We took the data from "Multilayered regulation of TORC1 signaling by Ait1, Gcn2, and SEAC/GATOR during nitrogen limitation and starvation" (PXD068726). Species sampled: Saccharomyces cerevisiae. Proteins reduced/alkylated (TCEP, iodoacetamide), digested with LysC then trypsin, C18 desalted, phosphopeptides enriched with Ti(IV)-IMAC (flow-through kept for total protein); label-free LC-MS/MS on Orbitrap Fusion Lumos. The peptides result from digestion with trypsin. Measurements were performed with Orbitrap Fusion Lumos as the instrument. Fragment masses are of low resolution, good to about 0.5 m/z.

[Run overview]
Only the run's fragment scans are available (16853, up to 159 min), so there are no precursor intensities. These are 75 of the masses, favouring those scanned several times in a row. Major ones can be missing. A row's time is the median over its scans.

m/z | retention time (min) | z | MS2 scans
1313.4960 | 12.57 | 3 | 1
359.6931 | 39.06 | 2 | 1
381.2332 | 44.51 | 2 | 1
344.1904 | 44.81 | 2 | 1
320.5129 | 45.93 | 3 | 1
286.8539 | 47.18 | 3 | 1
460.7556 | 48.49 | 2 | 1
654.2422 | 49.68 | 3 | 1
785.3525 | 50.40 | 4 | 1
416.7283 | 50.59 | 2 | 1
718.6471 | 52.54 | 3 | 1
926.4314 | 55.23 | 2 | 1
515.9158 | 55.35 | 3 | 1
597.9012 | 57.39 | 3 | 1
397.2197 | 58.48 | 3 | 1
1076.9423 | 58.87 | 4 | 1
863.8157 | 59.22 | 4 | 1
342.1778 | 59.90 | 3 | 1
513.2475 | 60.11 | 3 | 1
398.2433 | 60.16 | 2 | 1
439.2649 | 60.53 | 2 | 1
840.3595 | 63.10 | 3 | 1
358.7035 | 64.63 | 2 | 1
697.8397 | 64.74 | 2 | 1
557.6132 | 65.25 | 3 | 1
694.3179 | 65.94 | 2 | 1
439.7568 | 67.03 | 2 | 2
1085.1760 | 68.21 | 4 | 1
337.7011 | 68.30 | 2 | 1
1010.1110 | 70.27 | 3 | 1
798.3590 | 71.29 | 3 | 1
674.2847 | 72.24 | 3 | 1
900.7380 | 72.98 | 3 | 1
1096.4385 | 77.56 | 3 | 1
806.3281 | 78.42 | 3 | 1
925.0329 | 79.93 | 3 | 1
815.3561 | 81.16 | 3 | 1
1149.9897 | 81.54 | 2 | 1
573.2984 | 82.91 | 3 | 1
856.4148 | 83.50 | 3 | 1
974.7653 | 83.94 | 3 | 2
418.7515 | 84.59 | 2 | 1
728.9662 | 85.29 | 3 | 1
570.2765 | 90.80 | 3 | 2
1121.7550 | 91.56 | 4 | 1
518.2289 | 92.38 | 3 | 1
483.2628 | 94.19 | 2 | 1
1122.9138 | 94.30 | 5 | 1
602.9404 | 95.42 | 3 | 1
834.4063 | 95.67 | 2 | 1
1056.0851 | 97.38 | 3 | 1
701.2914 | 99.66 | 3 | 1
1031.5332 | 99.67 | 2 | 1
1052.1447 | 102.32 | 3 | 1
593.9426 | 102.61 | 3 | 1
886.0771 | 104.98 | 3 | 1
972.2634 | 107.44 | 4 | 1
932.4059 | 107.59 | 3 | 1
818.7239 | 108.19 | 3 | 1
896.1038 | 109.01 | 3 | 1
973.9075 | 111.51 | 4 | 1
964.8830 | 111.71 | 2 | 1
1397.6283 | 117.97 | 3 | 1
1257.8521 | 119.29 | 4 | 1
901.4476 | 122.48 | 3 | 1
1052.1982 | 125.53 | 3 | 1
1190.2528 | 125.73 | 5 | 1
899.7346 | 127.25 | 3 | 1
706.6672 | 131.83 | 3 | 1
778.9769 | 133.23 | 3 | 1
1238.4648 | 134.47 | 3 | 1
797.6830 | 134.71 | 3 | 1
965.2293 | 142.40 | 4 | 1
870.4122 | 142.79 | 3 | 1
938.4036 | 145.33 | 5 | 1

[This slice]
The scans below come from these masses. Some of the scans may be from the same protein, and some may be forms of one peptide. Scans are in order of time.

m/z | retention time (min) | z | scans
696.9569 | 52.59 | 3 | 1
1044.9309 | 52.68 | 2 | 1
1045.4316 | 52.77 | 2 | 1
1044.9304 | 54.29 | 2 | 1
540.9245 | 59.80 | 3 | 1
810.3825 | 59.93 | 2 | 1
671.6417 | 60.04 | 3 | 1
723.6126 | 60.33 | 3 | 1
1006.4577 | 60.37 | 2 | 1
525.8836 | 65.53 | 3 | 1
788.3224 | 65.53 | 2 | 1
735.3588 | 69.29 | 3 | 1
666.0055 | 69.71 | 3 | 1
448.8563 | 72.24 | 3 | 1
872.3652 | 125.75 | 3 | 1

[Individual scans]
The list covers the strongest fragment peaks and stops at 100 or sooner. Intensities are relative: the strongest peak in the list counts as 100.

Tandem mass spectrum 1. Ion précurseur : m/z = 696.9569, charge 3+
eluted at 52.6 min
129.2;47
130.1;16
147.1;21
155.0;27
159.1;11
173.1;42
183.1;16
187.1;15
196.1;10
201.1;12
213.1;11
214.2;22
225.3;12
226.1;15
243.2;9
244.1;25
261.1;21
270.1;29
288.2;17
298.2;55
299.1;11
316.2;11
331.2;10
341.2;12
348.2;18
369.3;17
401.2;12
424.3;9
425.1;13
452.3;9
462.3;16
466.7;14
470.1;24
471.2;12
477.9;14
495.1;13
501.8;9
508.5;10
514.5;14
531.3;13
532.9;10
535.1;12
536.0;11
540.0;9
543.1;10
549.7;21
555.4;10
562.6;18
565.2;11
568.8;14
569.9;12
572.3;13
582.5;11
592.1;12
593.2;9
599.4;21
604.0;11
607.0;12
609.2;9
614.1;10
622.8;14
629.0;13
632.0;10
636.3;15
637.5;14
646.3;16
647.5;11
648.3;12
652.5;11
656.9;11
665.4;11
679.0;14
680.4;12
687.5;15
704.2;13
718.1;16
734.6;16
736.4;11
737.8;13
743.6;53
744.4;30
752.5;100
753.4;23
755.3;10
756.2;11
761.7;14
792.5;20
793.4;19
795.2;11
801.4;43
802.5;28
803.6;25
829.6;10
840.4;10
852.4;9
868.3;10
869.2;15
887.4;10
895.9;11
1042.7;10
Leading candidate: EADATPDDDRSS[+79.9663]ISSNSNK (possible, 45%); or EADATPDDDRS[+79.9663]SISSNSNK (unlikely, 30%); or EADATPDDDRSSISS[+79.9663]NSNK (unlikely, 10%); or EADATPDDDRSSIS[+79.9663]SNSNK (unlikely, 10%)
Too few site-determining ions to place the modification firmly.
Peak identities under the best match: 129.2 (y1-H2O), 147.1 (y1), 173.1 (a2), 201.1 (b2), 261.1 (y2), 298.2 (b3-H2O), 316.2 (b3), 348.2 (y3), 462.3 (y4), 636.3 (y6), 752.5 (y14-H3PO4++ or y13++), 801.4 (y14++), 887.4 (y16++)

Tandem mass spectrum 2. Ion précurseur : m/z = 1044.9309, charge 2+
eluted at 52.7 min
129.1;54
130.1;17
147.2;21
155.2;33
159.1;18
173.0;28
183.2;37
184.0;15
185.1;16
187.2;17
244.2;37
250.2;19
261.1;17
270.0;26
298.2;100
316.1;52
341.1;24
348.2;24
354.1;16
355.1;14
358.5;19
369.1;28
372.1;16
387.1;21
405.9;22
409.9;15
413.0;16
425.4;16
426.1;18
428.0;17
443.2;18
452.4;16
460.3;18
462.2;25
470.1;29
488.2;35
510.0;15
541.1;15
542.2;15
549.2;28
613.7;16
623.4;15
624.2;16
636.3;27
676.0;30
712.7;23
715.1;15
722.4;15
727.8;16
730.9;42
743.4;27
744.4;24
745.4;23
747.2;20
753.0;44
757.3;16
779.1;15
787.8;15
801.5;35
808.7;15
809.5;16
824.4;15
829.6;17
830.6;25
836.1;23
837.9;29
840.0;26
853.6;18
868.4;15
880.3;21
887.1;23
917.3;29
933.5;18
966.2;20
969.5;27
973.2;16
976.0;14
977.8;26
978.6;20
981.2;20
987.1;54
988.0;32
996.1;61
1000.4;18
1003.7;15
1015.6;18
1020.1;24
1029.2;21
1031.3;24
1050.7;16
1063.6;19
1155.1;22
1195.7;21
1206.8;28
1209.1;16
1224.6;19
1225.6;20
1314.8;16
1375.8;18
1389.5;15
Leading candidate: EADATPDDDRS[+79.9663]SISSNSNK (possible, 40%); or EADATPDDDRSS[+79.9663]ISSNSNK (unlikely, 35%); or EADATPDDDRSSIS[+79.9663]SNSNK (unlikely, 10%); or EADAT[+79.9663]PDDDRSSISSNSNK (unlikely, 5%)
Too few site-determining ions to place the modification firmly.
Peak identities under the best match: 129.1 (y1-H2O), 147.2 (y1), 173.0 (a2), 183.2 (b2-H2O), 261.1 (y2), 298.2 (b3-H2O), 316.1 (b3), 348.2 (y3), 369.1 (b4-H2O), 387.1 (b4), 460.3 (a5), 462.2 (y4), 470.1 (b5-H2O), 488.2 (b5), 549.2 (y5), 636.3 (y6), 753.0 (y13++), 801.5 (y14++), 996.1 (precursor-H3PO4++), 1389.5 (y12)

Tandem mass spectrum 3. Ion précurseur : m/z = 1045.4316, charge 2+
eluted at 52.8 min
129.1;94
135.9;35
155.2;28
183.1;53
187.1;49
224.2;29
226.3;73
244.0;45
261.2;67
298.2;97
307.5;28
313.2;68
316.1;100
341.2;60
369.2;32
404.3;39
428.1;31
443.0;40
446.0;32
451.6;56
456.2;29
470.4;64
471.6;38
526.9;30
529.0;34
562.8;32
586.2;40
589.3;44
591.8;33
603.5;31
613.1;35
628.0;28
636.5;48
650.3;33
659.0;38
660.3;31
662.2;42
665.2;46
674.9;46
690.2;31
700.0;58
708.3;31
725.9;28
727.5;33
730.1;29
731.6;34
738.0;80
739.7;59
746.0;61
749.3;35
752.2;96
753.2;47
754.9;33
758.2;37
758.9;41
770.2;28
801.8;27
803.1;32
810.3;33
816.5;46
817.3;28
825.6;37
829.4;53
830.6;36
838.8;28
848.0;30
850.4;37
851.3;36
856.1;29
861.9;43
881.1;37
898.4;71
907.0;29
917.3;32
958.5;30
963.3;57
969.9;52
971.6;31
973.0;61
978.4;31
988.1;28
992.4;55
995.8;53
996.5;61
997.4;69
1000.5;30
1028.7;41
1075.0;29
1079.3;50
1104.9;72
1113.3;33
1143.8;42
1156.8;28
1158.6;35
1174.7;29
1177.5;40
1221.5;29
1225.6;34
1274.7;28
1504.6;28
Leading candidate: EADATPDDDRSSISSNS[+79.9663]NK at M+1 (unlikely, 25%); or EADAT[+79.9663]PDDDRSSISSNSNK at M+1 (unlikely, 20%); or EADATPDDDRS[+79.9663]SISSNSNK at M+1 (unlikely, 10%); or EADATPDDDRSS[+79.9663]ISSNSNK at M+1 (unlikely, 10%); or anything else (unlikely, 35%)
Too few site-determining ions to place the modification firmly.
Peak identities under the best match: 129.1 (y1-H2O), 183.1 (b2-H2O), 261.2 (y2), 316.1 (b3), 369.2 (b4-H2O), 428.1 (y3), 801.8 (y14++), 829.4 (y7), 838.8 (y16-H3PO4++), 995.8 (precursor-H3PO4++), 1274.7 (y11), 1504.6 (y13)

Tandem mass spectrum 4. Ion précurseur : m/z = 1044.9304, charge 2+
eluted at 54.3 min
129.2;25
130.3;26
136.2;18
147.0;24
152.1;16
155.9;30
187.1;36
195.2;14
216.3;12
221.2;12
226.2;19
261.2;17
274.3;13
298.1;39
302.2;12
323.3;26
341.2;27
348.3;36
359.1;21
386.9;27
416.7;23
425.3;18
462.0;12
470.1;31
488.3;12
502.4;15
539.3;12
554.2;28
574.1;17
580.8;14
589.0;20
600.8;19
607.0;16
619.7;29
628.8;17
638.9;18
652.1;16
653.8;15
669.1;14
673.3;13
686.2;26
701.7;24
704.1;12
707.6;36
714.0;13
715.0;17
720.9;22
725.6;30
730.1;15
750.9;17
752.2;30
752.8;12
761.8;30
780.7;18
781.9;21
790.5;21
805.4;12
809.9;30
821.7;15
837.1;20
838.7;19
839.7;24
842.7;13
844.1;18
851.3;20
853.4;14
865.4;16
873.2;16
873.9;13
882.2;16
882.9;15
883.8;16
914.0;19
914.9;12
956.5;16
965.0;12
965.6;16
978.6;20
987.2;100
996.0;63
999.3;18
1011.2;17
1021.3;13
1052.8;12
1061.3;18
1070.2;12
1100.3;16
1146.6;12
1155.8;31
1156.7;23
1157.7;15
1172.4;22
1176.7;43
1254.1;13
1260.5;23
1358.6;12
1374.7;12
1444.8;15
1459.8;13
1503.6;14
Leading candidate: EADATPDDDRSSISS[+79.9663]NSNK (possible, 45%); or EADATPDDDRSSIS[+79.9663]SNSNK (possible, 45%)
Too few site-determining ions to place the modification firmly.
Peak identities under the best match: 147.0 (y1), 261.2 (y2), 298.1 (b3-H2O), 348.3 (y3), 359.1 (a4), 386.9 (b4), 462.0 (y4), 470.1 (b5-H2O), 502.4 (y9++), 996.0 (precursor-H3PO4++), 1176.7 (y11-H3PO4), 1260.5 (b12), 1503.6 (y14-H3PO4)

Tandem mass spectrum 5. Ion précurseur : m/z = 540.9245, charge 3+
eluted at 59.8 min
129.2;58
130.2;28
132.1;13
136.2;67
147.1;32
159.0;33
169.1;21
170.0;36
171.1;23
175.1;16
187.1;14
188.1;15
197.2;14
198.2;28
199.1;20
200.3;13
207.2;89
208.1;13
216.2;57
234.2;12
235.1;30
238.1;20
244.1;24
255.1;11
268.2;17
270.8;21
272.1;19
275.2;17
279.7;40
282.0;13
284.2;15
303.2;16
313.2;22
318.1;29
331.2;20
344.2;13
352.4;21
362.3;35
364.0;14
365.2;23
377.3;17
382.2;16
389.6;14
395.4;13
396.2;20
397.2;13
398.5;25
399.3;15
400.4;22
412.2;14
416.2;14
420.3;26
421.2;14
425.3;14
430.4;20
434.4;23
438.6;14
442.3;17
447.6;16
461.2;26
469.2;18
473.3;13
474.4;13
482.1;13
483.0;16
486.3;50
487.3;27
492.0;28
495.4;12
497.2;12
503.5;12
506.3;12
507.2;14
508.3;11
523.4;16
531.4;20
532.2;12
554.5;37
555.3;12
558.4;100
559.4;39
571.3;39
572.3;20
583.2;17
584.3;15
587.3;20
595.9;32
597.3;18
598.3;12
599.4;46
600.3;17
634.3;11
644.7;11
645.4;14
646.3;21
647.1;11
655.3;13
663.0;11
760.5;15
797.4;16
Leading candidate: RNTNIYS[+79.9663]SSVSSPK at M+1 (unlikely, 20%); or RNTNIYSS[+79.9663]SVSSPK at M+1 (unlikely, 15%); or RNTNIY[+79.9663]SSSVSSPK at M+1 (unlikely, 15%); or anything else (possible, 50%)
Too few site-determining ions to place the modification firmly.
Peak identities under the best match: 129.2 (a1 or y1-H2O), 136.2 (Imm-Y), 147.1 (y1), 331.2 (y3), 344.2 (a3), 486.3 (b4), 599.4 (b5), 600.3 (b5 13C), 645.4 (b11++)

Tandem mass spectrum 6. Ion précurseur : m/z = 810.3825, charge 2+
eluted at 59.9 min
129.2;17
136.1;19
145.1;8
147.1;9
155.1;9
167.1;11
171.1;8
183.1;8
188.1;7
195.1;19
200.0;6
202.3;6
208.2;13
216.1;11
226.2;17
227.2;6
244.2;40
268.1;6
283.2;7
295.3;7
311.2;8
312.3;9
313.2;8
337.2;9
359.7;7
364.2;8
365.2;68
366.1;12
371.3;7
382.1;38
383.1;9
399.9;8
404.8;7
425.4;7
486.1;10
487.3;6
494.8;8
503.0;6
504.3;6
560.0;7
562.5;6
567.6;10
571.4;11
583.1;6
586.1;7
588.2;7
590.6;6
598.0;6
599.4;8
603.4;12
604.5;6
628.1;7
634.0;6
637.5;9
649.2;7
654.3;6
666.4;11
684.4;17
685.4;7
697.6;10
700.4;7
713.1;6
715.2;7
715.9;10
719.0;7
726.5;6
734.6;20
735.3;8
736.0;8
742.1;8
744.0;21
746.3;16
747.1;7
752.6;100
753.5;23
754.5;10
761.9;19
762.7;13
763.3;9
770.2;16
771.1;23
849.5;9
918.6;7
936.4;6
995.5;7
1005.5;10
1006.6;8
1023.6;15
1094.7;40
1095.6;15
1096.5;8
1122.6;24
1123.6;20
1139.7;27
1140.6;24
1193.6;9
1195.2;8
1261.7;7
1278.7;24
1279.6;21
Leading candidate: RNTNIYSSSVSS[+79.9663]PK (probable, 90%); or RNTNIYSSSVS[+79.9663]SPK (unlikely, 5%)
Too few site-determining ions to place the modification firmly.
Peak identities under the best match: 129.2 (a1 or y1-H2O), 136.1 (Imm-Y), 147.1 (y1), 226.2 (y2-H2O), 244.2 (y2), 486.1 (b4), 571.4 (a5), 599.4 (b5), 666.4 (y6-H2O or y12-H2O++), 684.4 (y6), 685.4 (y6 13C), 849.5 (b7), 918.6 (b8-H2O), 936.4 (b8), 1005.5 (b9-H2O), 1023.6 (b9), 1122.6 (b10), 1123.6 (b10 13C), 1278.7 (b12-H3PO4), 1279.6 (b12-H3PO4 13C)

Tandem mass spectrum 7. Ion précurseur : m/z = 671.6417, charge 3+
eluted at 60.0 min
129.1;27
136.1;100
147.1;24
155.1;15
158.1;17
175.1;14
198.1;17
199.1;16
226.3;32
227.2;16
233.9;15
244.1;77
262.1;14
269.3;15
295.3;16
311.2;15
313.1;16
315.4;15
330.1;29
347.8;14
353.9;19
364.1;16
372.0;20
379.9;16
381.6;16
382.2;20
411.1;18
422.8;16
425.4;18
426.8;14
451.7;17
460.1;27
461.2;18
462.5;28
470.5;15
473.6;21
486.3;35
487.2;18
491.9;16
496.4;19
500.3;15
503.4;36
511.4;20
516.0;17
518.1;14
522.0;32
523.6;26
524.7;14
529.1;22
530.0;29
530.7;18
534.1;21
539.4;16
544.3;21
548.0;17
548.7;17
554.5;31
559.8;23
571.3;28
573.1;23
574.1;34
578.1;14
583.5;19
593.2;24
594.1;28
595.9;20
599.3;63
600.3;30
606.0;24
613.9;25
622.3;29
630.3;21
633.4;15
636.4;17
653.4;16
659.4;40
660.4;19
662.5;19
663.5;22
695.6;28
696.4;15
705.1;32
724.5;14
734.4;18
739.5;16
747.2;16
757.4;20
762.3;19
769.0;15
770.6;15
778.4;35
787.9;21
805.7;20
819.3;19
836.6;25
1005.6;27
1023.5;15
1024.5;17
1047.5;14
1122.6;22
Leading candidate: RNTNIYSSSVSS[+79.9663]PKS[+79.9663]PK at M+1 (likely, 65%); or RNTNIYSSSVS[+79.9663]SPKS[+79.9663]PK at M+1 (unlikely, 5%); or anything else (unlikely, 30%)
Too few site-determining ions to place the modification firmly.
Peak identities under the best match: 129.1 (a1 or y1-H2O), 136.1 (Imm-Y), 147.1 (y1), 244.1 (y2), 313.1 (y3-H3PO4), 411.1 (y3), 425.4 (b7++), 486.3 (b4), 503.4 (b9-H2O++), 539.4 (y4), 599.3 (b5), 600.3 (b5 13C), 636.4 (y5), 762.3 (b6), 1023.5 (b9), 1122.6 (b10)

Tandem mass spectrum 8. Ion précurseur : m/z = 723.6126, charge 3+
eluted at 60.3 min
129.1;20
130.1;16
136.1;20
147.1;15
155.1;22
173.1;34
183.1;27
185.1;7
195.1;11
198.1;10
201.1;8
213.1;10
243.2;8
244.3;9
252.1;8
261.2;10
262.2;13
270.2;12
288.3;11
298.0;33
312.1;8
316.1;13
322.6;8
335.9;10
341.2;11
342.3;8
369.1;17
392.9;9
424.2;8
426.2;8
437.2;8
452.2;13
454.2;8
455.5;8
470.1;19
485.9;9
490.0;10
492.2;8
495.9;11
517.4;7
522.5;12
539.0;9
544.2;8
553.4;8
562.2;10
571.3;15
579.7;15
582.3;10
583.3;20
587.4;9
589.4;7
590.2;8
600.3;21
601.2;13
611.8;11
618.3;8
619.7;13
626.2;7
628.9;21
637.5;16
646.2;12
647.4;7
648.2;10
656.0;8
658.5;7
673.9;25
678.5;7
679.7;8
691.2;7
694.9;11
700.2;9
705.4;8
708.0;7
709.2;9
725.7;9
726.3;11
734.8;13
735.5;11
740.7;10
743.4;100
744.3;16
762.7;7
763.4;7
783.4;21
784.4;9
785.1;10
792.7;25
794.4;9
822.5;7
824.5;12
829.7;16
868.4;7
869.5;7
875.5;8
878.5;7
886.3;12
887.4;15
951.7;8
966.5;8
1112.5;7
Leading candidate: EADATPDDDRSSISS[+79.9663]NS[+79.9663]NK (unlikely, 20%); or EADATPDDDRSS[+79.9663]IS[+79.9663]SNSNK (unlikely, 15%); or EADAT[+79.9663]PDDDRSSISS[+79.9663]NSNK (unlikely, 10%); or EADATPDDDRS[+79.9663]SIS[+79.9663]SNSNK (unlikely, 10%); or anything else (possible, 45%)
Too few site-determining ions to place the modification firmly.
Peak identities under the best match: 129.1 (y1-H2O), 147.1 (y1), 173.1 (a2), 183.1 (b2-H2O), 201.1 (b2), 243.2 (y2-H2O), 261.2 (y2), 298.0 (b3-H2O), 316.1 (b3), 369.1 (b4-H2O), 470.1 (b5-H2O), 587.4 (b11++), 700.2 (b7), 709.2 (y5), 735.5 (y12++), 792.7 (y13++ or y14-H3PO4++), 822.5 (b16-H3PO4++), 878.5 (y16-H3PO4++)

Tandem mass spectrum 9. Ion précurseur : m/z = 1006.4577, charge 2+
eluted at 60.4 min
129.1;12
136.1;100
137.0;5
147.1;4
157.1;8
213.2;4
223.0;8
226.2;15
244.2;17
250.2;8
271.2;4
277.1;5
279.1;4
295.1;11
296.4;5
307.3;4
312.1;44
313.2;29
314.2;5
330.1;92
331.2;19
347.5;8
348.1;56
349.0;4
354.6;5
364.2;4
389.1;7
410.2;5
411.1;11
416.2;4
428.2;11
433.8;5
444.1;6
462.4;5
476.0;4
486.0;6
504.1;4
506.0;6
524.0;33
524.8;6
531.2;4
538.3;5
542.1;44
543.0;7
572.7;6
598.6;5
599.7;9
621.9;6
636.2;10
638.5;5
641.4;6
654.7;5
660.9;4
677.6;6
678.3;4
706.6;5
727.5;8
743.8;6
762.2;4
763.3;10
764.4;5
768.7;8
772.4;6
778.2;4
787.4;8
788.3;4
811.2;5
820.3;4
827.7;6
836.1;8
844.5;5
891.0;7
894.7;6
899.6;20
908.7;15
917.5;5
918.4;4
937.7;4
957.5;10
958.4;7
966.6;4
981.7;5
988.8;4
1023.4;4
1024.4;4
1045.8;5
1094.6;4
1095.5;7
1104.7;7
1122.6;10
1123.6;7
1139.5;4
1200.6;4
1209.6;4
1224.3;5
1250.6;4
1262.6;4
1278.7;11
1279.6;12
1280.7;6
Leading candidate: not identified

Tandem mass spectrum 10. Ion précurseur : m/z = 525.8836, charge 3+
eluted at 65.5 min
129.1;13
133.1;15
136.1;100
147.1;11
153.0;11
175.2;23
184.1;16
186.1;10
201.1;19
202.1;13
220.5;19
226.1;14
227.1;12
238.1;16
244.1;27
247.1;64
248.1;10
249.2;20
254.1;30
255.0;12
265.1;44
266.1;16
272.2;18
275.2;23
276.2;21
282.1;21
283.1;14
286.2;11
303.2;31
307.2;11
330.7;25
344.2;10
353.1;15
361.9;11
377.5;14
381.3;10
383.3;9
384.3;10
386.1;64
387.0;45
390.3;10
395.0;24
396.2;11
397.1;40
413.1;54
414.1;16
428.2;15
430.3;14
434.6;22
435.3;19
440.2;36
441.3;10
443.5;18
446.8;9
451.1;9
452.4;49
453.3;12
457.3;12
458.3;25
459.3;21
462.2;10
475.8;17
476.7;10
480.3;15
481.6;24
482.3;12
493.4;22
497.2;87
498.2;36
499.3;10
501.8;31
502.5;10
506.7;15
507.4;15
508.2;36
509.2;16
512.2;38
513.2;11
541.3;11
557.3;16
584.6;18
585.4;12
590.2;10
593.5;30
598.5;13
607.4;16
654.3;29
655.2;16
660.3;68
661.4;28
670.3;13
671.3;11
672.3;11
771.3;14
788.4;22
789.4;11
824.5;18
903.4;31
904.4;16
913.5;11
Leading candidate: EYS[+79.9663]NVDQYGHQR (confident, 99%)
Peak identities: 136.1 (Imm-Y), 175.2 (y1), 265.1 (a2), 286.2 (y2-NH3), 303.2 (y2), 395.0 (y6++ or b6++), 440.2 (y3), 441.3 (y3 13C), 452.4 (y7++), 480.3 (y4-NH3), 497.2 (y4), 498.2 (y4 13C), 501.8 (y8++), 593.5 (y10-H3PO4++), 660.3 (y5), 661.4 (y5 13C), 788.4 (y6), 789.4 (y6 13C), 903.4 (y7), 904.4 (y7 13C)

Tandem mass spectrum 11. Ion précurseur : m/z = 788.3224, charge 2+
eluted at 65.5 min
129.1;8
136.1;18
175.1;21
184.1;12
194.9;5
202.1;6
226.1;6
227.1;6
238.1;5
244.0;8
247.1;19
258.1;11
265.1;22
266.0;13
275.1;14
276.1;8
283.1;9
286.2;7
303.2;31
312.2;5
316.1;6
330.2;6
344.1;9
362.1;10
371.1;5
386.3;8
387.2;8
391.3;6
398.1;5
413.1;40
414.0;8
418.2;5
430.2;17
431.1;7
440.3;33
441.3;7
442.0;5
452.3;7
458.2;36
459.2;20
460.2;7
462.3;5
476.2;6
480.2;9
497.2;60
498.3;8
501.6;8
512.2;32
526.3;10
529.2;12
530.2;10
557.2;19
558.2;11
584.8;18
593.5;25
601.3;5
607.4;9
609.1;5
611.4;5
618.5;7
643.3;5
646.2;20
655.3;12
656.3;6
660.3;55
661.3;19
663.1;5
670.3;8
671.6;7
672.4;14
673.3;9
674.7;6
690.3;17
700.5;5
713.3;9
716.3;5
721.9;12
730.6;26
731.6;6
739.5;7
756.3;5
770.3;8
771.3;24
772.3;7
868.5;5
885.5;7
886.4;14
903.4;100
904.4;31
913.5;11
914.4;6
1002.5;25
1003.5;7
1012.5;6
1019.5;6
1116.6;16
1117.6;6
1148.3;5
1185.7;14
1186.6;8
The same neutral mass as scan 10, at another charge and at about the same time. Shared peaks include that scan's y1, y2, y3, y4, y5, y7 and y7++.
Leading candidate: EYS[+79.9663]NVDQYGHQR (confident, 99%)
Peak identities: 136.1 (Imm-Y), 175.1 (y1), 265.1 (a2), 275.1 (b2-H2O), 286.2 (y2-NH3), 303.2 (y2), 362.1 (b3-H3PO4), 440.3 (y3), 441.3 (y3 13C), 452.3 (y7++), 476.2 (b4-H3PO4), 480.2 (y4-NH3), 497.2 (y4), 498.3 (y4 13C), 557.2 (b4-NH3), 593.5 (y10-H3PO4++), 643.3 (y5-NH3), 655.3 (b5-H2O), 660.3 (y5), 661.3 (y5 13C), 690.3 (b6-H3PO4), 771.3 (y6-NH3 or b6-NH3), 885.5 (y7-H2O), 886.4 (y7-NH3), 903.4 (y7), 904.4 (y7 13C), 1002.5 (y8), 1003.5 (y8 13C), 1116.6 (y9), 1117.6 (y9 13C), 1185.7 (y10-H3PO4), 1186.6 (y10-H3PO4 13C)

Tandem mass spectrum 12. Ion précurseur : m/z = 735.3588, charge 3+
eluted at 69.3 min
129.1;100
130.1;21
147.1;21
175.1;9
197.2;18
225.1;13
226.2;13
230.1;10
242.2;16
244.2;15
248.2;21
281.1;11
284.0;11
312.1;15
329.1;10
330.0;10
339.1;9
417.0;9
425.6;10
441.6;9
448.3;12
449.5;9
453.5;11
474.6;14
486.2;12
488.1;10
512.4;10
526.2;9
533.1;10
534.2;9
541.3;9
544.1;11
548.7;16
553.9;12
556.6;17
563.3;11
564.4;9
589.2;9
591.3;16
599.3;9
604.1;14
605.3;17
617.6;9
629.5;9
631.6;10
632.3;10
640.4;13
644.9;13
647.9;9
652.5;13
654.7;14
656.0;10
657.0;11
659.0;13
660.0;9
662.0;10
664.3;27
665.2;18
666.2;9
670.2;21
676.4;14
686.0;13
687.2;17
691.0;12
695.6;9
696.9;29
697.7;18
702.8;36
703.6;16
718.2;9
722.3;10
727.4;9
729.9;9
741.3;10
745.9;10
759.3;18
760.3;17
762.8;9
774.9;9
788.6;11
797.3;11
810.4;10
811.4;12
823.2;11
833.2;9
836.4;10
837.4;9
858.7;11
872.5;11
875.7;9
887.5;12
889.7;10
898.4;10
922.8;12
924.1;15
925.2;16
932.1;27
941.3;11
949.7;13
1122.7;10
Leading candidate: KLSS[+79.9663]SMPNS[+79.9663]PKKPVDSLTK (possible, 60%); or KLSSS[+79.9663]MPNS[+79.9663]PKKPVDSLTK (unlikely, 25%); or KLS[+79.9663]SSMPNS[+79.9663]PKKPVDSLTK (unlikely, 15%)
Too few site-determining ions to place the modification firmly.
Peak identities under the best match: 129.1 (y1-H2O), 147.1 (y1), 242.2 (b2), 248.2 (y2), 448.3 (y4), 563.3 (y5), 640.4 (y11++), 702.8 (precursor-H3PO4+++), 745.9 (y13++), 811.4 (b7), 887.5 (y8)

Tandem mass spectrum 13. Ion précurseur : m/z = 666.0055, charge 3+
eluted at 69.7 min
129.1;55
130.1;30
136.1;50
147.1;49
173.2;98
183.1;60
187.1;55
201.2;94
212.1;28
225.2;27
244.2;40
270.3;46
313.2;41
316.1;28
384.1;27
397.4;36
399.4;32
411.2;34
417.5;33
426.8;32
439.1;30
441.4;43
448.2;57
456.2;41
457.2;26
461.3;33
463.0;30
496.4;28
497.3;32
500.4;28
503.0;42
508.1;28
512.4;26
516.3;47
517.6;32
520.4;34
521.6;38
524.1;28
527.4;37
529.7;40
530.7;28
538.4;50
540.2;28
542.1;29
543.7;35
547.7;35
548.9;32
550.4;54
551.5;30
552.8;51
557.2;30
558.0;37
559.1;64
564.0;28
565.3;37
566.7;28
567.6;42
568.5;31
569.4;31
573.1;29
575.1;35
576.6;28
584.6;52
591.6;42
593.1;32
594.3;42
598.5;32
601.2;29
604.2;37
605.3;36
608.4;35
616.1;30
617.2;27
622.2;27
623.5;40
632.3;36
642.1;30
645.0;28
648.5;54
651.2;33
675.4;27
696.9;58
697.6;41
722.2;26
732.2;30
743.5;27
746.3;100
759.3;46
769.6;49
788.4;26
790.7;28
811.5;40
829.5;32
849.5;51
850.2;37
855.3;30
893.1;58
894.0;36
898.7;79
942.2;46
Leading candidate: LSSSMPNS[+79.9663]PKKPVDSLTK (confident, 98%)
Peak identities: 147.1 (y1), 173.2 (a2), 201.2 (b2), 448.2 (y4), 508.1 (y9++), 557.2 (y10++), 697.6 (y12++), 759.3 (y7), 811.5 (y14++), 855.3 (y15++), 898.7 (y16++), 942.2 (y17++)

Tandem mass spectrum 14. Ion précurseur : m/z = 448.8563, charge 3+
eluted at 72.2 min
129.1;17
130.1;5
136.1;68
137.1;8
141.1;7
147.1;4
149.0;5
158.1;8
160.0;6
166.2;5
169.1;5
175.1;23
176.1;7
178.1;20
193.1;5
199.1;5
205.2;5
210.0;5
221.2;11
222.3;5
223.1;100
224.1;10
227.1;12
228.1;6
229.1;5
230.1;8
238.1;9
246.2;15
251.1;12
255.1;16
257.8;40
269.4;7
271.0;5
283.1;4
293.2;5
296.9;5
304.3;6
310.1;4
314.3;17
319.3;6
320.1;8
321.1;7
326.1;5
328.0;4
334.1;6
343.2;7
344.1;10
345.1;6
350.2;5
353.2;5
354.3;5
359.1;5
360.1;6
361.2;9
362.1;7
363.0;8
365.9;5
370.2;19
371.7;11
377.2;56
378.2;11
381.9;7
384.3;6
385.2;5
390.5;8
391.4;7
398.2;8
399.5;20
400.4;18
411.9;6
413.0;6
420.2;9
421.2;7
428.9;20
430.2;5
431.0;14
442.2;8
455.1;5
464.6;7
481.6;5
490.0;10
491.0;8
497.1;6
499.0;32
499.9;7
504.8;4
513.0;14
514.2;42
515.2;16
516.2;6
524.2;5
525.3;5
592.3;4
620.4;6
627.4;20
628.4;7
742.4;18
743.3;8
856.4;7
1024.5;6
Leading candidate: SYS[+79.9663]ANDLHMAR (probable, 85%); or S[+79.9663]YSANDLHMAR (unlikely, 15%)
Too few site-determining ions to place the modification firmly.
Peak identities under the best match: 136.1 (Imm-Y), 158.1 (y1-NH3), 175.1 (y1), 223.1 (a2), 246.2 (y2), 251.1 (b2), 257.8 (y4++), 314.3 (y5++), 320.1 (b3-H3PO4), 371.7 (y6++), 377.2 (y3), 378.2 (y3 13C), 428.9 (y7++), 499.0 (y9-H3PO4++), 514.2 (y4), 515.2 (y4 13C), 627.4 (y5), 628.4 (y5 13C), 742.4 (y6), 743.3 (y6 13C), 856.4 (y7)

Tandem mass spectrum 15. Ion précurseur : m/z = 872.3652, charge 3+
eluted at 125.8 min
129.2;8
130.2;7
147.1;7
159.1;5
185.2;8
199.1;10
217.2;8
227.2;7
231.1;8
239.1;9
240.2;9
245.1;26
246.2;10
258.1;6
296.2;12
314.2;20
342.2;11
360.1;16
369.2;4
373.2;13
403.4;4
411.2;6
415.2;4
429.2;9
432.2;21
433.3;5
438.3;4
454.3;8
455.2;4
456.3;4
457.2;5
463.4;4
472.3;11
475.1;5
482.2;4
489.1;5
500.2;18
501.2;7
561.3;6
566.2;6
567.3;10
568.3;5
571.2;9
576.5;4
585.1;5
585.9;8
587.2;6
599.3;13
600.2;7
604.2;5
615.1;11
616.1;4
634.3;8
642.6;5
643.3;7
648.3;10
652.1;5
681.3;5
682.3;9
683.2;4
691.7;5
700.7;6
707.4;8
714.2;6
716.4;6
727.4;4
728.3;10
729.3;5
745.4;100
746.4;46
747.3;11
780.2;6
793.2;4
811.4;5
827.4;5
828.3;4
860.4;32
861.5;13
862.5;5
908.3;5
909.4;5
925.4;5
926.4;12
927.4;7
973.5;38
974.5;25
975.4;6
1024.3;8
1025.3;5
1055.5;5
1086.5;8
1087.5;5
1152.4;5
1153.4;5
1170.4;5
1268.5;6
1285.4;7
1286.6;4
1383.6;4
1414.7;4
Leading candidate: QKES[+79.9663]EDEDEDDEIIDPSEWVK (confident, 99%)
Peak identities: 129.2 (b2++), 147.1 (y1), 159.1 (Imm-W), 239.1 (b2-H2O), 246.2 (y2), 369.2 (b3-NH3), 373.2 (y6++), 432.2 (y3), 433.3 (y3 13C), 472.3 (b8-H3PO4++), 561.3 (y4), 599.3 (y10-H2O++), 643.3 (b10++), 648.3 (y5), 682.3 (b5), 683.2 (b5 13C), 700.7 (b11++), 716.4 (b12-H3PO4++), 727.4 (y6-H2O), 728.3 (y6-NH3), 729.3 (y6-NH3 13C), 745.4 (y6), 746.4 (y6 13C), 780.2 (b6-NH3), 860.4 (y7), 861.5 (y7 13C), 908.3 (b7-H2O), 926.4 (b7), 927.4 (b7 13C), 973.5 (y8), 974.5 (y8 13C), 1024.3 (b8-NH3), 1025.3 (b8-NH3 13C), 1086.5 (y9), 1087.5 (y9 13C), 1152.4 (b9-H2O), 1170.4 (b9), 1285.4 (b10)

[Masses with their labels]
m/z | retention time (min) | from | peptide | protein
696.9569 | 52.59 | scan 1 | EADATPDDDRSS[+79.9663]ISSNSNK (site uncertain) | MTC1
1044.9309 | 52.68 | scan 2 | EADATPDDDRS[+79.9663]SISSNSNK (site uncertain) | MTC1
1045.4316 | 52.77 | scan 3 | EADATPDDDRSSISSNS[+79.9663]NK at M+1 (only a guess) | MTC1, if the peptide is right
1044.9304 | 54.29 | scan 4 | EADATPDDDRSSISS[+79.9663]NSNK (site uncertain) | MTC1
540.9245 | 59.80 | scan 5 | RNTNIYS[+79.9663]SSVSSPK at M+1 (only a guess) | CYK3, if the peptide is right
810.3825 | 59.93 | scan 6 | RNTNIYSSSVSS[+79.9663]PK (site uncertain) | CYK3
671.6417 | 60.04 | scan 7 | RNTNIYSSSVSS[+79.9663]PKS[+79.9663]PK at M+1 (uncertain) | CYK3, if the peptide is right
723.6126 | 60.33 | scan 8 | EADATPDDDRSSISS[+79.9663]NS[+79.9663]NK (only a guess) | MTC1, if the peptide is right
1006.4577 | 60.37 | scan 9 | not assigned | -
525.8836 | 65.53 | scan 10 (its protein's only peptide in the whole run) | EYS[+79.9663]NVDQYGHQR | YNL095C (rests on one peptide)
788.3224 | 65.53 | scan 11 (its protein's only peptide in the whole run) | EYS[+79.9663]NVDQYGHQR | YNL095C (rests on one peptide)
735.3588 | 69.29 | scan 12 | KLSS[+79.9663]SMPNS[+79.9663]PKKPVDSLTK (site uncertain) | CYK3
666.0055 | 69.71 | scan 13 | LSSSMPNS[+79.9663]PKKPVDSLTK | CYK3
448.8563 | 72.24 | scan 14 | SYS[+79.9663]ANDLHMAR (site uncertain) | CYK3
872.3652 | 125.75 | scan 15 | QKES[+79.9663]EDEDEDDEIIDPSEWVK | MTC1

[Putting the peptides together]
- Scans 1, 2, 4 and 15: 2 peptides of Maintenance of telomere capping protein 1 (MTC1, P47018). These scans cover residues 326-344 and 433-453 of its 478 residues. Scans 3 and 8 may belong here too.
- Scans 6, 12, 13 and 14: 4 peptides of Cytokinesis protein 3 (CYK3, Q07533). These scans cover residues 114-132, 207-217 and 340-353 of its 885 residues. Scans 5 and 7 may belong here too.